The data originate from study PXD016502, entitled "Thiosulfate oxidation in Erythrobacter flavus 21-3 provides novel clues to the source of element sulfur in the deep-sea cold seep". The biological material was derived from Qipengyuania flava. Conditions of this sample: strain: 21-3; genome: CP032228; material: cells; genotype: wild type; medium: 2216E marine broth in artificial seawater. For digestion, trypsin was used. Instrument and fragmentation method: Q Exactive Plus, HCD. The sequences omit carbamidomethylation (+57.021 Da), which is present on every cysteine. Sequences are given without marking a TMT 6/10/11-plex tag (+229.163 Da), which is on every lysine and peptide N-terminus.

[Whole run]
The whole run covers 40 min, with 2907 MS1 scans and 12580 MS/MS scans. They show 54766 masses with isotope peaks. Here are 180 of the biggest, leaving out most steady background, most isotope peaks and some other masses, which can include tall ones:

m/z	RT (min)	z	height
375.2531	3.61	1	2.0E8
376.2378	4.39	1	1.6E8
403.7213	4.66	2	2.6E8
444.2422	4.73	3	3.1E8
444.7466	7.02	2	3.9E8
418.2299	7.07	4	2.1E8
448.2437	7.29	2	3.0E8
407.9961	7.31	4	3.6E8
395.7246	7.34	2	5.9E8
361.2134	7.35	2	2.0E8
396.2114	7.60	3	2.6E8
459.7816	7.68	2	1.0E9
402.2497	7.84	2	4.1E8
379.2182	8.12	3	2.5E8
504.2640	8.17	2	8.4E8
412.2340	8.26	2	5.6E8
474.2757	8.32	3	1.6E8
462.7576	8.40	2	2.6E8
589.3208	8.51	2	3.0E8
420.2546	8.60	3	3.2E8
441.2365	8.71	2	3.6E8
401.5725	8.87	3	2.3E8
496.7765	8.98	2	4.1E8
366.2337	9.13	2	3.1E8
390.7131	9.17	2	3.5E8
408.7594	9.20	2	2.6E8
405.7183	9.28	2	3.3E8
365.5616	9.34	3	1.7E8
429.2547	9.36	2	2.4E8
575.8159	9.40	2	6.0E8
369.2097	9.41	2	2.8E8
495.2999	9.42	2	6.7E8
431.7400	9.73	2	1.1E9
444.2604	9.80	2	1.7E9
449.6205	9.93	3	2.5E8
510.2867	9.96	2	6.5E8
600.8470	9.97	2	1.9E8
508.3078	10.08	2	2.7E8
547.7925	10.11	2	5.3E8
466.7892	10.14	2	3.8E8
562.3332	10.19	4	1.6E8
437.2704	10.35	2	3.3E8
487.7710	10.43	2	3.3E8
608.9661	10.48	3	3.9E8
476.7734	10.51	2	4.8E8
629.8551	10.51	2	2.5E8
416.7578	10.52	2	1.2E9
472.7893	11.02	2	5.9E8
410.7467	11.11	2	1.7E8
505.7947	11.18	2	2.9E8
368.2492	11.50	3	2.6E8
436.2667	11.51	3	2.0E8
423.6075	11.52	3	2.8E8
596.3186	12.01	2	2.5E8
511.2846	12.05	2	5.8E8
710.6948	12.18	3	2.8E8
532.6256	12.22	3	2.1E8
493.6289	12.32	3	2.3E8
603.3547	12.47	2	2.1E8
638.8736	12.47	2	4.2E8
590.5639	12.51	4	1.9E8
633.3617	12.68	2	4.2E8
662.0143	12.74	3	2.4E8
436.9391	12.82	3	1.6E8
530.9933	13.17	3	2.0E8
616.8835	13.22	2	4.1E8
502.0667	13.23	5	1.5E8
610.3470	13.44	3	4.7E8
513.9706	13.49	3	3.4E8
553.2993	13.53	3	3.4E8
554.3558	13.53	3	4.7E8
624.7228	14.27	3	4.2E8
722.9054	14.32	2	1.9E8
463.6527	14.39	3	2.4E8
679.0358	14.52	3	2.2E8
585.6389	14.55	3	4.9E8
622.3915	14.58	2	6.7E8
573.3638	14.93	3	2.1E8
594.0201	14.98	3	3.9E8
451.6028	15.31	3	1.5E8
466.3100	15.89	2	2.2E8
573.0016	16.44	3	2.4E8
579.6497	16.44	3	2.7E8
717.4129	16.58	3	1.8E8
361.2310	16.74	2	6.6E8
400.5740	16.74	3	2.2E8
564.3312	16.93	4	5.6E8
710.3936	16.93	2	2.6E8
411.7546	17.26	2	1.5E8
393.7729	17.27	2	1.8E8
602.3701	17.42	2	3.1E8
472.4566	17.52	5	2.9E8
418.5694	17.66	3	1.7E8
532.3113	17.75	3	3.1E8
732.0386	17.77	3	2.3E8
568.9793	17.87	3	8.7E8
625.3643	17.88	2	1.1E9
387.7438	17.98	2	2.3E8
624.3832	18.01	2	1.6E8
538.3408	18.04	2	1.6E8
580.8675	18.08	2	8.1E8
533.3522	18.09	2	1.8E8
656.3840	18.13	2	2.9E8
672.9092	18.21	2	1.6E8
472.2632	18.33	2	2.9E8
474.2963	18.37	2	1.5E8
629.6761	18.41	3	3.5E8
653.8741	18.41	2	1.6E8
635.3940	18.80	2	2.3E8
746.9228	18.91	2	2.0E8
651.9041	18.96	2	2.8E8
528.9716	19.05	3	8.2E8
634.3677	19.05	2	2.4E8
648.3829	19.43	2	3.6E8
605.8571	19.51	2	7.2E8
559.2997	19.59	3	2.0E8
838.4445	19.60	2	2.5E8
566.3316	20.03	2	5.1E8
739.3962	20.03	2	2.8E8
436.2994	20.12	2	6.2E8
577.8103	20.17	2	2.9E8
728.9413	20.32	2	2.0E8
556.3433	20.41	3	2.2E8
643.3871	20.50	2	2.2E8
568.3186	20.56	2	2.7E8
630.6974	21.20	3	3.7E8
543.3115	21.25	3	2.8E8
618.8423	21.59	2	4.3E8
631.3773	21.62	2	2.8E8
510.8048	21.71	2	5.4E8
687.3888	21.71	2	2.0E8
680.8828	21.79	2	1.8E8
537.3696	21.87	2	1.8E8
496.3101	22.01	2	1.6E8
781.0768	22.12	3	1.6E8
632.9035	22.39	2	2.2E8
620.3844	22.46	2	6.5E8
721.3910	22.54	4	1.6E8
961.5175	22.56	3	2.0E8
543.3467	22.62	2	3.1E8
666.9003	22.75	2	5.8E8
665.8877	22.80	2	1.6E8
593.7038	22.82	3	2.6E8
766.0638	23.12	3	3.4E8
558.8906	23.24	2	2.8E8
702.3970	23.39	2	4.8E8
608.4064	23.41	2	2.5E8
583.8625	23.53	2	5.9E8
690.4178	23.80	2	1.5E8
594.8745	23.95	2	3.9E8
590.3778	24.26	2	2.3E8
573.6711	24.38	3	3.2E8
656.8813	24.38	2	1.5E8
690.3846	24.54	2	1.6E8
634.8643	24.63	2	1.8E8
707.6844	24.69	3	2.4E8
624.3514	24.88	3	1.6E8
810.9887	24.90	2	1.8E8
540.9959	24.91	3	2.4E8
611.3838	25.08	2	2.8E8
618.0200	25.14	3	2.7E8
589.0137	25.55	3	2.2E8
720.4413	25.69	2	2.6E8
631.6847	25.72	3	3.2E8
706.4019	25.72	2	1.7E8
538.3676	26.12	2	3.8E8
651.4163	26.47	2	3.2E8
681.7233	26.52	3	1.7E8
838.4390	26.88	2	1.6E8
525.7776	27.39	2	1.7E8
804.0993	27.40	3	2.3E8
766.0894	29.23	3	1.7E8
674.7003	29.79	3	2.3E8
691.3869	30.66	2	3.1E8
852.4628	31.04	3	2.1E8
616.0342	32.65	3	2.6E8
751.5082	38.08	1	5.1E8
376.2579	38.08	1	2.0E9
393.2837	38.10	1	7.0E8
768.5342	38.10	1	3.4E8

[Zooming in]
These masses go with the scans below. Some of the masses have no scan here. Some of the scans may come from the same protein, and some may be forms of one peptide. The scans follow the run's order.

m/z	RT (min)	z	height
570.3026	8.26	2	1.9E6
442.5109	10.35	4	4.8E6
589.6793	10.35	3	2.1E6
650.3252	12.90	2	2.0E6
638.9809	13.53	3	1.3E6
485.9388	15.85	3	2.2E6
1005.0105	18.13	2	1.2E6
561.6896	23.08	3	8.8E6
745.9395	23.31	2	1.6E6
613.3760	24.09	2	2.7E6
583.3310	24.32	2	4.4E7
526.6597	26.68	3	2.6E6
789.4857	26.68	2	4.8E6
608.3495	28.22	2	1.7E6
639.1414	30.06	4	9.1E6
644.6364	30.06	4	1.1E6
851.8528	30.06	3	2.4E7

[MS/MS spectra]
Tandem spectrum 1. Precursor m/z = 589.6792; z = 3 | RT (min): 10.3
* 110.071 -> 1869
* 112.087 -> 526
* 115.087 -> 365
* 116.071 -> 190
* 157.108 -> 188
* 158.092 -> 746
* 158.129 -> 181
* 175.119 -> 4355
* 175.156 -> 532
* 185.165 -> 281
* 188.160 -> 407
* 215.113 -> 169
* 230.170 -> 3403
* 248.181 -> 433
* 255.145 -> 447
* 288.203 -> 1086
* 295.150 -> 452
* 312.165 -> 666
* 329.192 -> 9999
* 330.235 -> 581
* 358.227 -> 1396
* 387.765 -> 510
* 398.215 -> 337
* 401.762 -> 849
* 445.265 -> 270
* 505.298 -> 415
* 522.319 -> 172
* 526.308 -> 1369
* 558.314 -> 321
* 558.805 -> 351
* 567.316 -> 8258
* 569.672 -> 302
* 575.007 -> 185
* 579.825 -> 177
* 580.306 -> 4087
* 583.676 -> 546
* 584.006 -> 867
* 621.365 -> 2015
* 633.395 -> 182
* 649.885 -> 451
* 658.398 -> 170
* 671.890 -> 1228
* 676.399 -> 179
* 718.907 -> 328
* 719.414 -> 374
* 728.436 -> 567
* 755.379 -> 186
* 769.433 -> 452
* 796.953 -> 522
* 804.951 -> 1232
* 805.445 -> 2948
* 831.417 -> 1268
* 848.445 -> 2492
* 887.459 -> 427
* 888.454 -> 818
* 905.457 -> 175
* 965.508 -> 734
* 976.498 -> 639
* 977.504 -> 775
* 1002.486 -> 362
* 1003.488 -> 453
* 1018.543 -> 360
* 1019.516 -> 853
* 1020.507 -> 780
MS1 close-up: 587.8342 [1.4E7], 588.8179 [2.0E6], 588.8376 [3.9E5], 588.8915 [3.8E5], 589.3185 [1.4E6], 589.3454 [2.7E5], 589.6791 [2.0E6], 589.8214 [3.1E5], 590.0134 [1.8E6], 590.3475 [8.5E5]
Fragment ions:
175.119  y1
526.308  y4
755.379  y6
965.508  y8
718.907  y10²⁺
445.265  b2
401.762  b3²⁺
621.365  b7²⁺
671.890  b8²⁺
728.436  b9²⁺
796.953  b10²⁺
157.108  y1-H2O
158.092  y1-NH3
295.150  y2-NH3
255.145  y4-NH3²⁺
312.165  y5-H2O²⁺
719.414  b9-H2O²⁺
583.676  precursor-H2O³⁺
584.006  precursor-NH3³⁺
110.071  H immonium
112.087  R-NH3 immonium
230.170  tag ion
Match: TNKPLNDTIHR
Confidence in the match: almost certain
From: Phosphogluconate dehydratase (edd, A0A5P6NAA8, Qipengyuania flava)

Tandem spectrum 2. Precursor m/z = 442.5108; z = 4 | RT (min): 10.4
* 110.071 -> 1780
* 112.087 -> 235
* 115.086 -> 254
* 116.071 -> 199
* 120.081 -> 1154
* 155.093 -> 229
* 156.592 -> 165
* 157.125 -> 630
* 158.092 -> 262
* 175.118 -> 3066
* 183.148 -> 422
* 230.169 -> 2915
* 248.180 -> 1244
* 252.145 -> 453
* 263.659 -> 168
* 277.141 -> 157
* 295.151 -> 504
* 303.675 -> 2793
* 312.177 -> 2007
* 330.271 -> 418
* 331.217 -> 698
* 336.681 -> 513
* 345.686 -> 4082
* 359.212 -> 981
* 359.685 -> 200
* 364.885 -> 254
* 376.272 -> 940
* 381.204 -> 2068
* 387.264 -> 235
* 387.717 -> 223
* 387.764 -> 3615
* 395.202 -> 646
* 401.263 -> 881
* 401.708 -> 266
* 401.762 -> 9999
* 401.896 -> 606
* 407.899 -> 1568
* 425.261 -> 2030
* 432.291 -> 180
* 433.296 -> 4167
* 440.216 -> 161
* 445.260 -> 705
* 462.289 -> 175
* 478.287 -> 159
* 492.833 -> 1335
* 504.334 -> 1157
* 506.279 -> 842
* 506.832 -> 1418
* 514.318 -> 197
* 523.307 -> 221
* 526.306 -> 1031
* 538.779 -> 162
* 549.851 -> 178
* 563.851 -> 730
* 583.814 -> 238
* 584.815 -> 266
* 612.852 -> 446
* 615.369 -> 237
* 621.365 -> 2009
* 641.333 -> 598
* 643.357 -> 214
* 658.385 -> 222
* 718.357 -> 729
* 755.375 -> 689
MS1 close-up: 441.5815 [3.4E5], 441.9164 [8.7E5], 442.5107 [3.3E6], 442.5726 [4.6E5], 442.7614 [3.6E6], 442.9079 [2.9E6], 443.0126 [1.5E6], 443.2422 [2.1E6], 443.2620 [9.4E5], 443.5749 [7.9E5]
The same neutral mass as scan 1, in a different charge state and at about the same time. Recurring here: scan 1's b2, b3²⁺, b7²⁺, y1, y4 and y6.
Fragment ions:
175.118  y1
312.177  y2
156.592  y2²⁺
425.261  y3
526.306  y4
263.659  y4²⁺
641.333  y5
755.375  y6
331.217  b1
445.260  b2
401.762  b3²⁺
506.832  b5²⁺
563.851  b6²⁺
621.365  b7²⁺
158.092  y1-NH3
295.151  y2-NH3
612.852  b7-NH3²⁺
440.216  PLND internal
110.071  H immonium
112.087  R-NH3 immonium
230.169  tag ion
Match: TNKPLNDTIHR
Confidence in the match: almost certain
From: Phosphogluconate dehydratase (edd, A0A5P6NAA8, Qipengyuania flava)

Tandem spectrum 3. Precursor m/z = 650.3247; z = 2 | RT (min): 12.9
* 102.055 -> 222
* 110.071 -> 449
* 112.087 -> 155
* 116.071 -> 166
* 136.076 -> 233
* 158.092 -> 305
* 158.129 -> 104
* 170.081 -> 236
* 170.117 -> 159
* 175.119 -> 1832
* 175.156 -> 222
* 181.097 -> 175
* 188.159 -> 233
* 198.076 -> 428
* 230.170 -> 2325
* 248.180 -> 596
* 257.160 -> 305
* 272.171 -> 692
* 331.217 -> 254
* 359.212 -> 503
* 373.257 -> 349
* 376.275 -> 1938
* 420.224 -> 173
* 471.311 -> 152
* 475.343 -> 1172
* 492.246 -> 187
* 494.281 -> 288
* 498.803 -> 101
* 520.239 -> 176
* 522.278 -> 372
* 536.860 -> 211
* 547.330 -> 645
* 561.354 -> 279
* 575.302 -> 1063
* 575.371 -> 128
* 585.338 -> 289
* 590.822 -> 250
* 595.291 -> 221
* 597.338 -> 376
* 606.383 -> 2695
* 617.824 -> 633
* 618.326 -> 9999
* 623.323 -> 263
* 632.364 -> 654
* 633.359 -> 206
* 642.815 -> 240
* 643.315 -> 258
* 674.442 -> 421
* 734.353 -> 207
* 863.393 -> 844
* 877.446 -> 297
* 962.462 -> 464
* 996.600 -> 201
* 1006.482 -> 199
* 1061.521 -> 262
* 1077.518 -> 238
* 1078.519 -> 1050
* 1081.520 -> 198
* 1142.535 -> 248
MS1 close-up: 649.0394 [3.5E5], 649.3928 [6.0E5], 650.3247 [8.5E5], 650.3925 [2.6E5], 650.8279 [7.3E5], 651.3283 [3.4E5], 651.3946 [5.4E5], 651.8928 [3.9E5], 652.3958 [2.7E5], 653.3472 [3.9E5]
Fragment ions:
175.119  y1
373.257  y3
359.212  b1
522.278  b2
158.092  y1-NH3
257.160  y2-NH3
585.338  y5-CH4SO
877.446  y7-CH4SO
734.353  b4-CH4SO
863.393  b5-CH4SO
962.462  b6-CH4SO
331.217  a1
494.281  a2
623.323  a3
618.326  precursor-CH4SO²⁺
102.055  E immonium
112.087  R-NH3 immonium
136.076  Y immonium
230.170  tag ion
Match: EYEM[Oxidation]EVVR
Confidence in the match: highly likely
From: Carbamoyl phosphate synthase large chain (carB, A0A5P6NC59, Qipengyuania flava)

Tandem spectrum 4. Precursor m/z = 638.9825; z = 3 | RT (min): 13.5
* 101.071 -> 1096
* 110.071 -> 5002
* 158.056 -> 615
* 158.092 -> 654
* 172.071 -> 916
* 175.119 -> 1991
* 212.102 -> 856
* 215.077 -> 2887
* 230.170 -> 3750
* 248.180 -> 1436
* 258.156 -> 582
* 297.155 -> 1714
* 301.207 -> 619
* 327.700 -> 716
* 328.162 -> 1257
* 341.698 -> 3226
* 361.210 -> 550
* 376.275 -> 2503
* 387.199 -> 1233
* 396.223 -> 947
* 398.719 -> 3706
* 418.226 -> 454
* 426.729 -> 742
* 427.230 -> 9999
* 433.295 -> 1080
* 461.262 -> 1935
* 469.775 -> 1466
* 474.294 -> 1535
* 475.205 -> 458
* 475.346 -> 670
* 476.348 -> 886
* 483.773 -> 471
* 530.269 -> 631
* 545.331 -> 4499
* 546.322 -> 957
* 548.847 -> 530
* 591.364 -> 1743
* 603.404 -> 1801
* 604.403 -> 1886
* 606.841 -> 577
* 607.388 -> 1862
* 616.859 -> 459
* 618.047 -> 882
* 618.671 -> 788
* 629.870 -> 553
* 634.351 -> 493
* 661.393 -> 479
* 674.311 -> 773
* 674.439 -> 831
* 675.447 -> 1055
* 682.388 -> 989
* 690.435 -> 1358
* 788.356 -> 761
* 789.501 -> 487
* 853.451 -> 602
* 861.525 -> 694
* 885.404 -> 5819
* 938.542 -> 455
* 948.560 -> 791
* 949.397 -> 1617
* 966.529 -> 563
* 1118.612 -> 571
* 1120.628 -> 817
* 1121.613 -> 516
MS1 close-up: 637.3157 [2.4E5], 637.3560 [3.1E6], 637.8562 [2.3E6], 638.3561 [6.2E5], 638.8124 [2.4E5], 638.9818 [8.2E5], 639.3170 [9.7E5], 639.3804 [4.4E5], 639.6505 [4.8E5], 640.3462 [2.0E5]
Fragment ions:
175.119  y1
949.397  y8
475.205  y8²⁺
361.210  b1
474.294  b2
545.331  b3
682.388  b4
341.698  b4²⁺
398.719  b5²⁺
853.451  b6
427.230  b6²⁺
966.529  b7
483.773  b7²⁺
158.092  y1-NH3
258.156  y2-CH4SO
387.199  y3-CH4SO
674.311  y6-CH4SO
788.356  y7-CH4SO
885.404  y8-CH4SO
418.226  b6-H2O²⁺
938.542  a7
110.071  H immonium
230.170  tag ion
Match: MIAHNGLPNTADEM[Oxidation]R
Confidence in the match: almost certain
From: Carbamoyl phosphate synthase large chain (carB, A0A5P6NC59, Qipengyuania flava)

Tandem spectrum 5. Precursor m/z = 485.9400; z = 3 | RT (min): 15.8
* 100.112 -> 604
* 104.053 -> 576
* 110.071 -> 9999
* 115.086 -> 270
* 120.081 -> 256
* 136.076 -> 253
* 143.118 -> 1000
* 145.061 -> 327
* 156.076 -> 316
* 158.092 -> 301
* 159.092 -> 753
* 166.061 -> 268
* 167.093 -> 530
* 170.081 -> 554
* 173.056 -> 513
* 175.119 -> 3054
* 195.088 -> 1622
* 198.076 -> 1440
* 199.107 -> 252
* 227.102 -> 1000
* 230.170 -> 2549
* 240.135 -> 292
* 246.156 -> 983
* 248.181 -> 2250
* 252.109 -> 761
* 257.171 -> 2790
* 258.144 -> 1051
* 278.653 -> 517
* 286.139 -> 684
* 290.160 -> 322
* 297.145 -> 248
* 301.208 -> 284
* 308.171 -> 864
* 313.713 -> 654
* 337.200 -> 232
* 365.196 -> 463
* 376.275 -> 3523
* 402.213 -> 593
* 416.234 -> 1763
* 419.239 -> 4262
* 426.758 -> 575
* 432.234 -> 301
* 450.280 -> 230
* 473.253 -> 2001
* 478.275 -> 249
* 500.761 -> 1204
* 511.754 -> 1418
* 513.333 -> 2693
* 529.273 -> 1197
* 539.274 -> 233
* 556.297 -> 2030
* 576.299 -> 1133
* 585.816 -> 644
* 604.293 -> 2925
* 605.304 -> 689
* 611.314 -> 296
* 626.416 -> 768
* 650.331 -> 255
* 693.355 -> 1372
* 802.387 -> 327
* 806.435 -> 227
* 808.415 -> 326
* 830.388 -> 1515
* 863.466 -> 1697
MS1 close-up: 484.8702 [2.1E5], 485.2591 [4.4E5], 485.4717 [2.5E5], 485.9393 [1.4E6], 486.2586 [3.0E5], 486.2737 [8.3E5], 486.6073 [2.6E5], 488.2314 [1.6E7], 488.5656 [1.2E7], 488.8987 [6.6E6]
Fragment ions:
376.275  y1
513.333  y2
257.171  y2²⁺
626.416  y3
313.713  y3²⁺
426.758  y5²⁺
301.208  b1
416.234  b2
473.253  b3
604.293  b4
830.388  b6
576.299  a4
145.061  N[Deamidated]G-CO internal
173.056  N[Deamidated]G internal
199.107  PE-CO internal
227.102  PE internal
104.053  M immonium
110.071  H immonium
230.170  tag ion
Match: AN[Deamidated]GMPELHK
Confidence in the match: almost certain
From: Phosphogluconate dehydratase (edd, A0A5P6NAA8, Qipengyuania flava)

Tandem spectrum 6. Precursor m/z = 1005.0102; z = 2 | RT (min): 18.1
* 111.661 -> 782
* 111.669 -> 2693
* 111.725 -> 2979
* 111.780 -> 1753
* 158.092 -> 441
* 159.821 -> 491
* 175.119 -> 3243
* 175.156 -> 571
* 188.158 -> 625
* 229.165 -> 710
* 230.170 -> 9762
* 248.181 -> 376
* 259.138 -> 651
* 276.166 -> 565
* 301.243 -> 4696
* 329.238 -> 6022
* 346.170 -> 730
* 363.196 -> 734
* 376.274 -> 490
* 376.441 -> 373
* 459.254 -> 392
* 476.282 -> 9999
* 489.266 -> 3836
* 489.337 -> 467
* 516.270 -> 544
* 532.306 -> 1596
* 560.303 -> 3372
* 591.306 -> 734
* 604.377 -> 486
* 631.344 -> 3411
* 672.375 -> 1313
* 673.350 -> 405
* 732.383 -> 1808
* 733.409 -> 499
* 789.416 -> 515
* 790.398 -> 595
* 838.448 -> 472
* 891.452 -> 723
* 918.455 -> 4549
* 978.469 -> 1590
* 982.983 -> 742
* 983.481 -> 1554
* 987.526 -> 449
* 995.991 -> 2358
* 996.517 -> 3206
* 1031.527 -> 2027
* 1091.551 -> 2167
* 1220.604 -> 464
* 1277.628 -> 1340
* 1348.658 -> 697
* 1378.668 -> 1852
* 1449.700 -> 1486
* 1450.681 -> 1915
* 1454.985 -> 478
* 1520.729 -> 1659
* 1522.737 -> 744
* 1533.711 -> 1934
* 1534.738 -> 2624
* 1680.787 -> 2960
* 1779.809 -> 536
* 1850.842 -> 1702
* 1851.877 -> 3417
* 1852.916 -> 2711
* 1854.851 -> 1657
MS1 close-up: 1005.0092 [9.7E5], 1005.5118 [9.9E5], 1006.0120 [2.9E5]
Fragment ions:
175.119  y1
276.166  y2
363.196  y3
476.282  y4
591.306  y5
790.398  y7
891.452  y8
978.469  y9
1091.551  y10
1220.604  y11
1277.628  y12
1378.668  y13
1449.700  y14
1520.729  y15
1680.787  y16
329.238  b1
489.266  b2
560.303  b3
631.344  b4
732.383  b5
789.416  b6
918.455  b7
1031.527  b8
1533.711  b13
158.092  y1-NH3
259.138  y2-NH3
346.170  y3-NH3
459.254  y4-NH3
301.243  a1
532.306  a3
995.991  precursor-H2O²⁺
996.517  precursor-NH3²⁺
230.170  tag ion
Match: VCAATGELSTQADLSTR
Confidence in the match: almost certain
From: Phosphogluconate dehydratase (edd, A0A5P6NAA8, Qipengyuania flava)

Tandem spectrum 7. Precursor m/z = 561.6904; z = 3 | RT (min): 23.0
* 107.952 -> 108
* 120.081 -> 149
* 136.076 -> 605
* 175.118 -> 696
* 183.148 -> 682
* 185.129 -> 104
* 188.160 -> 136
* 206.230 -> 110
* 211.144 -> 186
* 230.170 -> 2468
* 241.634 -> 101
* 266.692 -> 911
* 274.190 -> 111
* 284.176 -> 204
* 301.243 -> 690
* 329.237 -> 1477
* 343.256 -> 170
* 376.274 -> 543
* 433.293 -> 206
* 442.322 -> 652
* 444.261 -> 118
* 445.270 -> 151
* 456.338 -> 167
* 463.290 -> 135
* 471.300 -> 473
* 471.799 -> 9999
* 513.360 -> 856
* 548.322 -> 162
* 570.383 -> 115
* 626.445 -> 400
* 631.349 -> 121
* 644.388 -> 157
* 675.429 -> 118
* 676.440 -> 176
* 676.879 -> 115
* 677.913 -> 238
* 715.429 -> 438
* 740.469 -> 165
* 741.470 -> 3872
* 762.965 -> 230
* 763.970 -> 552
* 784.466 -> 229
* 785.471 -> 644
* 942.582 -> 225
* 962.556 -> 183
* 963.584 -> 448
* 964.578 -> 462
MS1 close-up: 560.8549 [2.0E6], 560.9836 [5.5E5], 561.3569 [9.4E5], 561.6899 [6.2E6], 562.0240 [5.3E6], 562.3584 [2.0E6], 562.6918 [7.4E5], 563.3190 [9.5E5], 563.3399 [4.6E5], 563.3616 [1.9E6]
Fragment ions:
175.118  y1
266.692  y2²⁺
942.582  y6
471.799  y6²⁺
677.913  y10²⁺
329.237  b1
442.322  b2
513.360  b3
626.445  b4
741.470  b5
644.388  y3-NH3
715.429  y4-NH3
463.290  y6-NH3²⁺
301.243  a1
183.148  PL-CO internal
185.129  IA internal
211.144  PL internal
230.170  tag ion
Match: VIAIDPLAEKR
Confidence in the match: almost certain
From: Alcohol dehydrogenase (EKJ_00470, A0A222ERV5, Qipengyuania flava)

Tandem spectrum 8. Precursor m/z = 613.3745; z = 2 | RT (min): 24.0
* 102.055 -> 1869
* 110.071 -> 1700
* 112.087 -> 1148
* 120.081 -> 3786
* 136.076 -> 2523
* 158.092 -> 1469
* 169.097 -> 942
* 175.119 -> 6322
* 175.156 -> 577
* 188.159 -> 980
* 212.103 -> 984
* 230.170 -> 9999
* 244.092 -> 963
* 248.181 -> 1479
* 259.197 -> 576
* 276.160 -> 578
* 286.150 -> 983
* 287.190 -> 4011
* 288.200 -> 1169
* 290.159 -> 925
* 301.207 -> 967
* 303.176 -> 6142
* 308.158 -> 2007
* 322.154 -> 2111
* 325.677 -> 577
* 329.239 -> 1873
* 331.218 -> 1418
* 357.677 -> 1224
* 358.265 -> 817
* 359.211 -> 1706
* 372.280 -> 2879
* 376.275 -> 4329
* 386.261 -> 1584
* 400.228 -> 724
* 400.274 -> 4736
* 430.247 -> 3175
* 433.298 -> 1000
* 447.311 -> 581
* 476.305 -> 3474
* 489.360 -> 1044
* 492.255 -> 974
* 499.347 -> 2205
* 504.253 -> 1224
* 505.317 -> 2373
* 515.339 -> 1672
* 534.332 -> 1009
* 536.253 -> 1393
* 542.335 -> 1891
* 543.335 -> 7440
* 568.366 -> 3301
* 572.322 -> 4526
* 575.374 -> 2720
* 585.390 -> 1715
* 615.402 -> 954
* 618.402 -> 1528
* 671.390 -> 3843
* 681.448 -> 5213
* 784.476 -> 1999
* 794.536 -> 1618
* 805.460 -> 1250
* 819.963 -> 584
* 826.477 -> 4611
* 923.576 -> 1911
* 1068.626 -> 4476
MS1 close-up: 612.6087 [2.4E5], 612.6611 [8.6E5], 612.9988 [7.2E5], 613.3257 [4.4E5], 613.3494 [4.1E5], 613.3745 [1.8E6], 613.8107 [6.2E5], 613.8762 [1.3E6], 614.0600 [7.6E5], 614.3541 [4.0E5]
Fragment ions:
175.119  y1
303.176  y2
826.477  y7
287.190  b1
400.274  b2
568.366  b4
681.448  b5
794.536  b6
923.576  b7
158.092  y1-NH3
286.150  y2-NH3
259.197  a1
372.280  a2
102.055  E immonium
112.087  R-NH3 immonium
230.170  tag ion
Match: GLPALLEQR
Confidence in the match: almost certain
From: TraB/GumN family protein (D0Y83_10525, A0A5P6NCM2, Qipengyuania flava)

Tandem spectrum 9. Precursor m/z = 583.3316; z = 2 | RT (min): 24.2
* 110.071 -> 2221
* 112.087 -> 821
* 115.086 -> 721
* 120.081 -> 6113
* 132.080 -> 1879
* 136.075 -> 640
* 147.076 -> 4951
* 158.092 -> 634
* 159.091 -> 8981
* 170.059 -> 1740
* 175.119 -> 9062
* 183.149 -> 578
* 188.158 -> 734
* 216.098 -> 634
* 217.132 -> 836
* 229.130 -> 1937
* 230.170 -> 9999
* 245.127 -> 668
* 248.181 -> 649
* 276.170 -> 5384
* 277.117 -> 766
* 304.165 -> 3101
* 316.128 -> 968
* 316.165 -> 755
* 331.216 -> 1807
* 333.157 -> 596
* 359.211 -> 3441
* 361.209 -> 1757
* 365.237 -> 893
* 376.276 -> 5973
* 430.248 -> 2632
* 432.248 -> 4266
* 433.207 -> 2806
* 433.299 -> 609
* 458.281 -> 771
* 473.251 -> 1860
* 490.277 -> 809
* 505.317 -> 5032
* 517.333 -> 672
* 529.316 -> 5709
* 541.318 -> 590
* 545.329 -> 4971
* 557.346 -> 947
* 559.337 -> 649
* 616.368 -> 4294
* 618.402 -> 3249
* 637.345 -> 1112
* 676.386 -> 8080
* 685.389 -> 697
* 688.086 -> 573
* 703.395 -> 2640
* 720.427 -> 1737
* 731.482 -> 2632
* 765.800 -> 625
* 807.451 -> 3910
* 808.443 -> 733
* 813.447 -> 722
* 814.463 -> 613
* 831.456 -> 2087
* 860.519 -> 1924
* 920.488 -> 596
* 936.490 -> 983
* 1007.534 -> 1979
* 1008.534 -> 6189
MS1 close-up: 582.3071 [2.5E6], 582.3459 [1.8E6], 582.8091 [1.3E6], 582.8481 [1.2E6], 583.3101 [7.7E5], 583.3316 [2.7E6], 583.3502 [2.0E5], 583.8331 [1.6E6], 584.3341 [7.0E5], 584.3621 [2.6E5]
Fragment ions:
175.119  y1
490.277  y4
637.345  y5
807.451  y7
359.211  b1
430.248  b2
529.316  b3
676.386  b4
158.092  y1-NH3
229.130  y2-NH3
473.251  y4-NH3
331.216  a1
316.165  PFA internal
112.087  R-NH3 immonium
120.081  F immonium
230.170  tag ion
Match: EAVFPFAR
Confidence in the match: highly likely
From: Carbamoyl phosphate synthase large chain (carB, A0A5P6NC59, Qipengyuania flava)

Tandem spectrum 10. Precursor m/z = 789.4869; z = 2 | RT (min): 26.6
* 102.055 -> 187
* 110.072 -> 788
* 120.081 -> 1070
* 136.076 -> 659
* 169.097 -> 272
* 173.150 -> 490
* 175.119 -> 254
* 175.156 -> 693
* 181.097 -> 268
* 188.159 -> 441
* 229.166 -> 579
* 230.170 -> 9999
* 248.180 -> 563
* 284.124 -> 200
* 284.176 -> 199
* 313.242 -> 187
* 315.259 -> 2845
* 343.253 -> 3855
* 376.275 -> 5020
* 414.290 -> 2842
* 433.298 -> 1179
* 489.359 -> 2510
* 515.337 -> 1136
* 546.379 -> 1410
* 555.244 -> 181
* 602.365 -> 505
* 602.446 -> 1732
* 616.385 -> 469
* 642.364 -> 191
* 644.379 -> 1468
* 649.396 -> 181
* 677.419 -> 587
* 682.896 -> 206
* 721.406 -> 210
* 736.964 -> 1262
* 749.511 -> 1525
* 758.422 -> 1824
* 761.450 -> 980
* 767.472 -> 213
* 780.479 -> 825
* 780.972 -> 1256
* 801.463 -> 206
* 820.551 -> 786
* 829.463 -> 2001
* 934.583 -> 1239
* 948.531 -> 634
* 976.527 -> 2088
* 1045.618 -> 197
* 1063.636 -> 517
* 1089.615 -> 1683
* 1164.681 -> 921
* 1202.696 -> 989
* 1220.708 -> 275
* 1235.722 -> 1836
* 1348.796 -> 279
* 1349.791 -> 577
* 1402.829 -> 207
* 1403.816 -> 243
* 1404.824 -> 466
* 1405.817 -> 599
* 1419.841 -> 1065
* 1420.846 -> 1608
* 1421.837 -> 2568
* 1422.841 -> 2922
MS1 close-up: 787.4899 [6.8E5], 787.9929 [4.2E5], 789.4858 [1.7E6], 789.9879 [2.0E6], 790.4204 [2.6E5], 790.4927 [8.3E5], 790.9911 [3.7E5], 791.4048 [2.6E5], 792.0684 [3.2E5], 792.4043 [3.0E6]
Fragment ions:
376.275  y1
489.359  y2
602.446  y3
749.511  y4
820.551  y5
934.583  y6
1063.636  y7
1164.681  y8
1235.722  y9
343.253  b1
414.290  b2
515.337  b3
644.379  b4
758.422  b5
829.463  b6
976.527  b7
1089.615  b8
1202.696  b9
1045.618  y7-H2O
315.259  a1
616.385  a4
801.463  a6
948.531  a7
780.479  precursor-H2O²⁺
780.972  precursor-NH3²⁺
102.055  E immonium
120.081  F immonium
230.170  tag ion
Match: IATENAFLLK
Confidence in the match: almost certain
From: Efflux RND transporter periplasmic adaptor subunit (D0Y83_08880, A0A222EUY4, Qipengyuania flava)

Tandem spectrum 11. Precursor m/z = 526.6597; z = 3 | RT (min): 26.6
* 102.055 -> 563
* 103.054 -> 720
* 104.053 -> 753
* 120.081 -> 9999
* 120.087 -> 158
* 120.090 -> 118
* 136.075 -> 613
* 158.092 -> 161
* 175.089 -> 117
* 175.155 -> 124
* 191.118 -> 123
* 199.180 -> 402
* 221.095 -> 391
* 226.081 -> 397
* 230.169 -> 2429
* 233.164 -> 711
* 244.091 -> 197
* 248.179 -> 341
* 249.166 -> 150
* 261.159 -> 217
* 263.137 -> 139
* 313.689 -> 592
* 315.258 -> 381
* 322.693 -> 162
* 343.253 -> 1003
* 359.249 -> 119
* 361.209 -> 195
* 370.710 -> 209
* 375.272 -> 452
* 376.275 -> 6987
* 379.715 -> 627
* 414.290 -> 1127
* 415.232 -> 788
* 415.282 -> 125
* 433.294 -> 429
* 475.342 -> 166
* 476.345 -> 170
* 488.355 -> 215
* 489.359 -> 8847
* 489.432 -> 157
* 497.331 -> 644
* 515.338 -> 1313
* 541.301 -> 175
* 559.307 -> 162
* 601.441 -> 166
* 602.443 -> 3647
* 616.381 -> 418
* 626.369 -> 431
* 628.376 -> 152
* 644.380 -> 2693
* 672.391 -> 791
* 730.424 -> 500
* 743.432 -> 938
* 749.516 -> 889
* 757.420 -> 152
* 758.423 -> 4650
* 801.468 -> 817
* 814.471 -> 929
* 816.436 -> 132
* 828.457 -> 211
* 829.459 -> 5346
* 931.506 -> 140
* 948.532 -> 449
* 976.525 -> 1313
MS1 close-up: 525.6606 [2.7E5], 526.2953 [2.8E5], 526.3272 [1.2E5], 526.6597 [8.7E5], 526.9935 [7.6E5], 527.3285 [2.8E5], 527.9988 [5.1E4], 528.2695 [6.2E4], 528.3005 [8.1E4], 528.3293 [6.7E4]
Same neutral mass as scan 10, in a different charge state and at about the same time. The peaks in common include that scan's b4, b5, b6, b7, y1, y2, y3 and y4.
Fragment ions:
376.275  y1
489.359  y2
602.443  y3
749.516  y4
343.253  b1
414.290  b2
515.338  b3
644.380  b4
758.423  b5
829.459  b6
976.525  b7
359.249  y1-NH3
497.331  b3-H2O
626.369  b4-H2O
315.258  a1
616.381  a4
730.424  a5
801.468  a6
948.532  a7
226.081  EN-H2O internal
233.164  FL-CO internal
244.091  EN internal
261.159  FL internal
102.055  E immonium
120.081  F immonium
230.169  tag ion
Match: IATENAFLLK
Confidence in the match: almost certain
From: Efflux RND transporter periplasmic adaptor subunit (D0Y83_08880, A0A222EUY4, Qipengyuania flava)

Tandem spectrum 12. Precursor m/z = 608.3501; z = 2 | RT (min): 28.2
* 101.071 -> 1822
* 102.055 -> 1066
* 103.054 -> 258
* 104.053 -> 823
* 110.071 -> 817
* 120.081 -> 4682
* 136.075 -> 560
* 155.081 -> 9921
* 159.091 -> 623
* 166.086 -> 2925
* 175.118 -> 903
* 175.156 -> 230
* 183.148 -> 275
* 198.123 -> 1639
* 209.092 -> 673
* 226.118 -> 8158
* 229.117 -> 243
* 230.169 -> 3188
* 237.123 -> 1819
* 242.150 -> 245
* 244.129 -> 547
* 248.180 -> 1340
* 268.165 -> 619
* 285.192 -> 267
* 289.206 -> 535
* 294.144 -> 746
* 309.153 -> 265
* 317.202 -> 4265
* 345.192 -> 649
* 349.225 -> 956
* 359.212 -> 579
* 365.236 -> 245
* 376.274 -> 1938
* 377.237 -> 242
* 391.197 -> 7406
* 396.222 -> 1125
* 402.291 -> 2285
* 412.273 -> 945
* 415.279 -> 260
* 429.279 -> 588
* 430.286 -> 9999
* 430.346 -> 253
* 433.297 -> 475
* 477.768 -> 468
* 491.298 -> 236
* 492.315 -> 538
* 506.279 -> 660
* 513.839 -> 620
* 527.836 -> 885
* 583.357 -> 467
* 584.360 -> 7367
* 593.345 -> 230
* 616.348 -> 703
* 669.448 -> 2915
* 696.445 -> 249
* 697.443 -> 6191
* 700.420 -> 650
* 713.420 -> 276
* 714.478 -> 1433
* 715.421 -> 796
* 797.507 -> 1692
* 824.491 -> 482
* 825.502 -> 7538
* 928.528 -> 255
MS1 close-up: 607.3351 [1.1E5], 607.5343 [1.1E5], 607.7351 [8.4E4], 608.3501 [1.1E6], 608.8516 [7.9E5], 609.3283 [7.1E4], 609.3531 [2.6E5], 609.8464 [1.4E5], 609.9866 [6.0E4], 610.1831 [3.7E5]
Fragment ions:
166.086  y1
237.123  y2
294.144  y3
391.197  y4
317.202  b1
430.286  b2
584.360  b4
697.443  b5
825.502  b6
412.273  b2-H2O
289.206  a1
402.291  a2
669.448  a5
797.507  a6
155.081  PG internal
198.123  QP-CO internal
226.118  QP internal
242.150  LQ internal
268.165  IPG internal
396.222  PGLQ internal
101.071  Q immonium
120.081  F immonium
230.169  tag ion
Match: SIPGLQPGAF
Confidence in the match: almost certain
From: Efflux RND transporter periplasmic adaptor subunit (D0Y83_08880, A0A222EUY4, Qipengyuania flava)

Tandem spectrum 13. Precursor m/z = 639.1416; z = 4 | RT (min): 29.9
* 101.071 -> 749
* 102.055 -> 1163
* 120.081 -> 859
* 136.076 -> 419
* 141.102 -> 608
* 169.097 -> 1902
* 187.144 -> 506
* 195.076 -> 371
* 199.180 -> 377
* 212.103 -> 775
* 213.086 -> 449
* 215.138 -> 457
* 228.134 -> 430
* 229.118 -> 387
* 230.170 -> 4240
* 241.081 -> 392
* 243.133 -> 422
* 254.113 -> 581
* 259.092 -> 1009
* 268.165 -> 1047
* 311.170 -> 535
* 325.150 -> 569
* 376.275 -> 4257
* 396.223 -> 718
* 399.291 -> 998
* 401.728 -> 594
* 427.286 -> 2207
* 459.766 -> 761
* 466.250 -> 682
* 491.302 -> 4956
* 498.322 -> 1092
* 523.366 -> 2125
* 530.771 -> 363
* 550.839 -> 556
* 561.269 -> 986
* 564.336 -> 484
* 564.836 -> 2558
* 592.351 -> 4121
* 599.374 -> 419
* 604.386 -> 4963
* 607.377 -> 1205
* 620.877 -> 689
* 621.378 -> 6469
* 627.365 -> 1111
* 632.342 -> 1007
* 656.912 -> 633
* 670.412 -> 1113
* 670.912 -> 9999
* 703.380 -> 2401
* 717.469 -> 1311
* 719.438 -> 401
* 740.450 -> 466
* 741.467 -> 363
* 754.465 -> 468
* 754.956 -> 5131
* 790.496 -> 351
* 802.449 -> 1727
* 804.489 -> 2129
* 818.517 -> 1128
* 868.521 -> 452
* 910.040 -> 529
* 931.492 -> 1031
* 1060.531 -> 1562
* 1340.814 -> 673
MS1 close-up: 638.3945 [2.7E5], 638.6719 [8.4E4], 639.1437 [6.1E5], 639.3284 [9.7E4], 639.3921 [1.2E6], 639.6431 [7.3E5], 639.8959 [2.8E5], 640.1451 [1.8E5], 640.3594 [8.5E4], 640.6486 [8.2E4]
Fragment ions:
376.275  y1
491.302  y2
604.386  y3
717.469  y4
818.517  y5
561.269  b3
459.766  b4²⁺
564.836  b6²⁺
621.378  b7²⁺
1340.814  b8
670.912  b8²⁺
719.438  b9²⁺
754.956  b10²⁺
804.489  b11²⁺
868.521  b12²⁺
910.040  b13-H2O²⁺
141.102  PA-CO internal
169.097  PA internal
187.144  TL-CO internal
215.138  TL internal
228.134  VQ internal
229.118  LD internal
268.165  VPA internal
396.223  PAVQ internal
101.071  Q immonium
230.170  tag ion
Match: DTDKPLIVPAVQTLLDK
Confidence in the match: almost certain
From: Carbamoyl phosphate synthase large chain (carB, A0A5P6NC59, Qipengyuania flava)

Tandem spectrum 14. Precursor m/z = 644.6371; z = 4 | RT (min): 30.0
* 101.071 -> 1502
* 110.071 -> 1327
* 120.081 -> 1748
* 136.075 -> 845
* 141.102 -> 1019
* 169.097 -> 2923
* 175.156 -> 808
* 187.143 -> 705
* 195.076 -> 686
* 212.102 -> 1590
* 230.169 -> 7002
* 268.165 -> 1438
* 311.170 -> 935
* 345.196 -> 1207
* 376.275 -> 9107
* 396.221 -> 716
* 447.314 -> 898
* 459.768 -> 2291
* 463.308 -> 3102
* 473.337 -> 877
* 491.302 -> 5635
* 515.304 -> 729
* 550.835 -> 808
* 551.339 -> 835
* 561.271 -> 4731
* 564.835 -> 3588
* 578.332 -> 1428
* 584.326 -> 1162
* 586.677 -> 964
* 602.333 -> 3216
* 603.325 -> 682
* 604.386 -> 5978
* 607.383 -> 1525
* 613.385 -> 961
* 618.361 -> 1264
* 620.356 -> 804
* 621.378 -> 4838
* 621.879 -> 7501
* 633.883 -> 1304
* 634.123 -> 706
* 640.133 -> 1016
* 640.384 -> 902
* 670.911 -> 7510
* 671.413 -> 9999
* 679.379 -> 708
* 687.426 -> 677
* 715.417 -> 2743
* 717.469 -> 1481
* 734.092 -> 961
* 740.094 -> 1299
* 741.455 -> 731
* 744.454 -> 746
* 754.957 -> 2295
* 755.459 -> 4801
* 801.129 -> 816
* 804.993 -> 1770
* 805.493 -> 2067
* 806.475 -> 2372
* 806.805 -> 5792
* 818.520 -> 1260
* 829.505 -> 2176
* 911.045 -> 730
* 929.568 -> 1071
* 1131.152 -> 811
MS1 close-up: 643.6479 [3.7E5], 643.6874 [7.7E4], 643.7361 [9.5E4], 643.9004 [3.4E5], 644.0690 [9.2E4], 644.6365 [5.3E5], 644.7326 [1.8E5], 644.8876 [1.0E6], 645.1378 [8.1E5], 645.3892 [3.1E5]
Fragment ions: none made
Match: no confident match

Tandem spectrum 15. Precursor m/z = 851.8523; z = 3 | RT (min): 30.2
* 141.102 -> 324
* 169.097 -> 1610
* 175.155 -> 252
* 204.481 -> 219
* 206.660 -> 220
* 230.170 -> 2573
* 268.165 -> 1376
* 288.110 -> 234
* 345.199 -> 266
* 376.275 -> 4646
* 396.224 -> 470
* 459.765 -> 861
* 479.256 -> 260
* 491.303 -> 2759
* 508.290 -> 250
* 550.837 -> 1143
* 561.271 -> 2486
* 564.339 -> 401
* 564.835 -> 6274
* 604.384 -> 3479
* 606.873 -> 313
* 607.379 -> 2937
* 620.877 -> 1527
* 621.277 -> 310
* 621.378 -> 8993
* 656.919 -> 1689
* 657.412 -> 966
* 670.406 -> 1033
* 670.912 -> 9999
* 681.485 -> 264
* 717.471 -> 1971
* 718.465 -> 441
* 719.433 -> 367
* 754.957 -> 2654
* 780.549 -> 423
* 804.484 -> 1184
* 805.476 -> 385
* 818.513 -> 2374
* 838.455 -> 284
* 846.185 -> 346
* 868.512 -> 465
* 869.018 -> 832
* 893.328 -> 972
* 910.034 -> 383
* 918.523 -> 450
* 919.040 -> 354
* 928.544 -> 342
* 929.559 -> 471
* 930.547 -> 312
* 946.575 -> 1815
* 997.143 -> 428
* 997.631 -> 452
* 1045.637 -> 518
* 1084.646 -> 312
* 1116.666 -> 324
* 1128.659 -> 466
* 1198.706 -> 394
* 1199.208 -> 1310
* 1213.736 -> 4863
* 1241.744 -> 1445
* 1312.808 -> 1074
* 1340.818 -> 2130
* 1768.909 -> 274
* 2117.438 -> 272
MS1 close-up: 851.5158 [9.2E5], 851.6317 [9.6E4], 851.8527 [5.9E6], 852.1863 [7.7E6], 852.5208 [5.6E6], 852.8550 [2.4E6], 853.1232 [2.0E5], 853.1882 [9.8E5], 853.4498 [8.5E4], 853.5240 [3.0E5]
The same neutral mass as scan 13, in a different charge state and at about the same time. Shared peaks include scan 13's b10²⁺, b11²⁺, b12²⁺, y1, y2, y3, y4 and y5.
Fragment ions:
376.275  y1
491.303  y2
604.384  y3
717.471  y4
818.513  y5
946.575  y6
1045.637  y7
1116.666  y8
1213.736  y9
607.379  y9²⁺
1312.808  y10
997.143  y14²⁺
345.199  b1
561.271  b3
918.523  b4
459.765  b4²⁺
508.290  b5²⁺
1128.659  b6
564.835  b6²⁺
1241.744  b7
621.378  b7²⁺
1340.818  b8
670.912  b8²⁺
719.433  b9²⁺
754.957  b10²⁺
804.484  b11²⁺
868.512  b12²⁺
919.040  b13²⁺
929.559  y6-NH3
910.034  b13-H2O²⁺
846.185  precursor-NH3³⁺
141.102  PA-CO internal
169.097  PA internal
268.165  VPA internal
396.224  PAVQ internal
681.485  KPLI internal
230.170  tag ion
869.018  b12²⁺ M+1
Match: DTDKPLIVPAVQTLLDK
Confidence in the match: almost certain
From: Carbamoyl phosphate synthase large chain (carB, A0A5P6NC59, Qipengyuania flava)

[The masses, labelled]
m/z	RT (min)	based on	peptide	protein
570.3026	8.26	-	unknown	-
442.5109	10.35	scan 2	TNKPLNDTIHR	edd
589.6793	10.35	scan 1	TNKPLNDTIHR	edd
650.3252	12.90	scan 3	EYEM[Oxidation]EVVR	carB
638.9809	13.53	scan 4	MIAHNGLPNTADEM[Oxidation]R	carB
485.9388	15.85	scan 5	AN[Deamidated]GMPELHK	edd
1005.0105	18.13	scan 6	VCAATGELSTQADLSTR	edd
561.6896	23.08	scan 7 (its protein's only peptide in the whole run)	VIAIDPLAEKR	Alcohol dehydrogenase (A0A222ERV5) (rests on one peptide)
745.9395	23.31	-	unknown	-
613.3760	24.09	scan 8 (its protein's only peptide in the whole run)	GLPALLEQR	TraB/GumN family protein (A0A5P6NCM2) (rests on one peptide)
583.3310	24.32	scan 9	EAVFPFAR	carB
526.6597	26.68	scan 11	IATENAFLLK	Efflux RND transporter periplasmic adaptor subunit (A0A222EUY4)
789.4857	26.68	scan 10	IATENAFLLK	Efflux RND transporter periplasmic adaptor subunit (A0A222EUY4)
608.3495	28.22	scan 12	SIPGLQPGAF	Efflux RND transporter periplasmic adaptor subunit (A0A222EUY4)
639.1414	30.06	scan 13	DTDKPLIVPAVQTLLDK	carB
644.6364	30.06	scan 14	unknown	-
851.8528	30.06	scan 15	DTDKPLIVPAVQTLLDK	carB

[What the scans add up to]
- Scans 1, 2, 5 and 6: 3 peptides of Phosphogluconate dehydratase (edd, A0A5P6NAA8, Qipengyuania flava). These scans cover residues 2-12, 484-492 and 549-565 of its 605 residues.
- Scans 3, 4, 9, 13 and 15: 4 peptides of Carbamoyl phosphate synthase large chain (carB, A0A5P6NC59, Qipengyuania flava). These scans cover residues 215-222, 473-487, 927-934 and 986-1002 of its 1107 residues.
- Scans 10, 11 and 12: 2 peptides of Efflux RND transporter periplasmic adaptor subunit (D0Y83_08880, A0A222EUY4, Qipengyuania flava). These scans cover residues 285-294 and 361-370 of its 382 residues.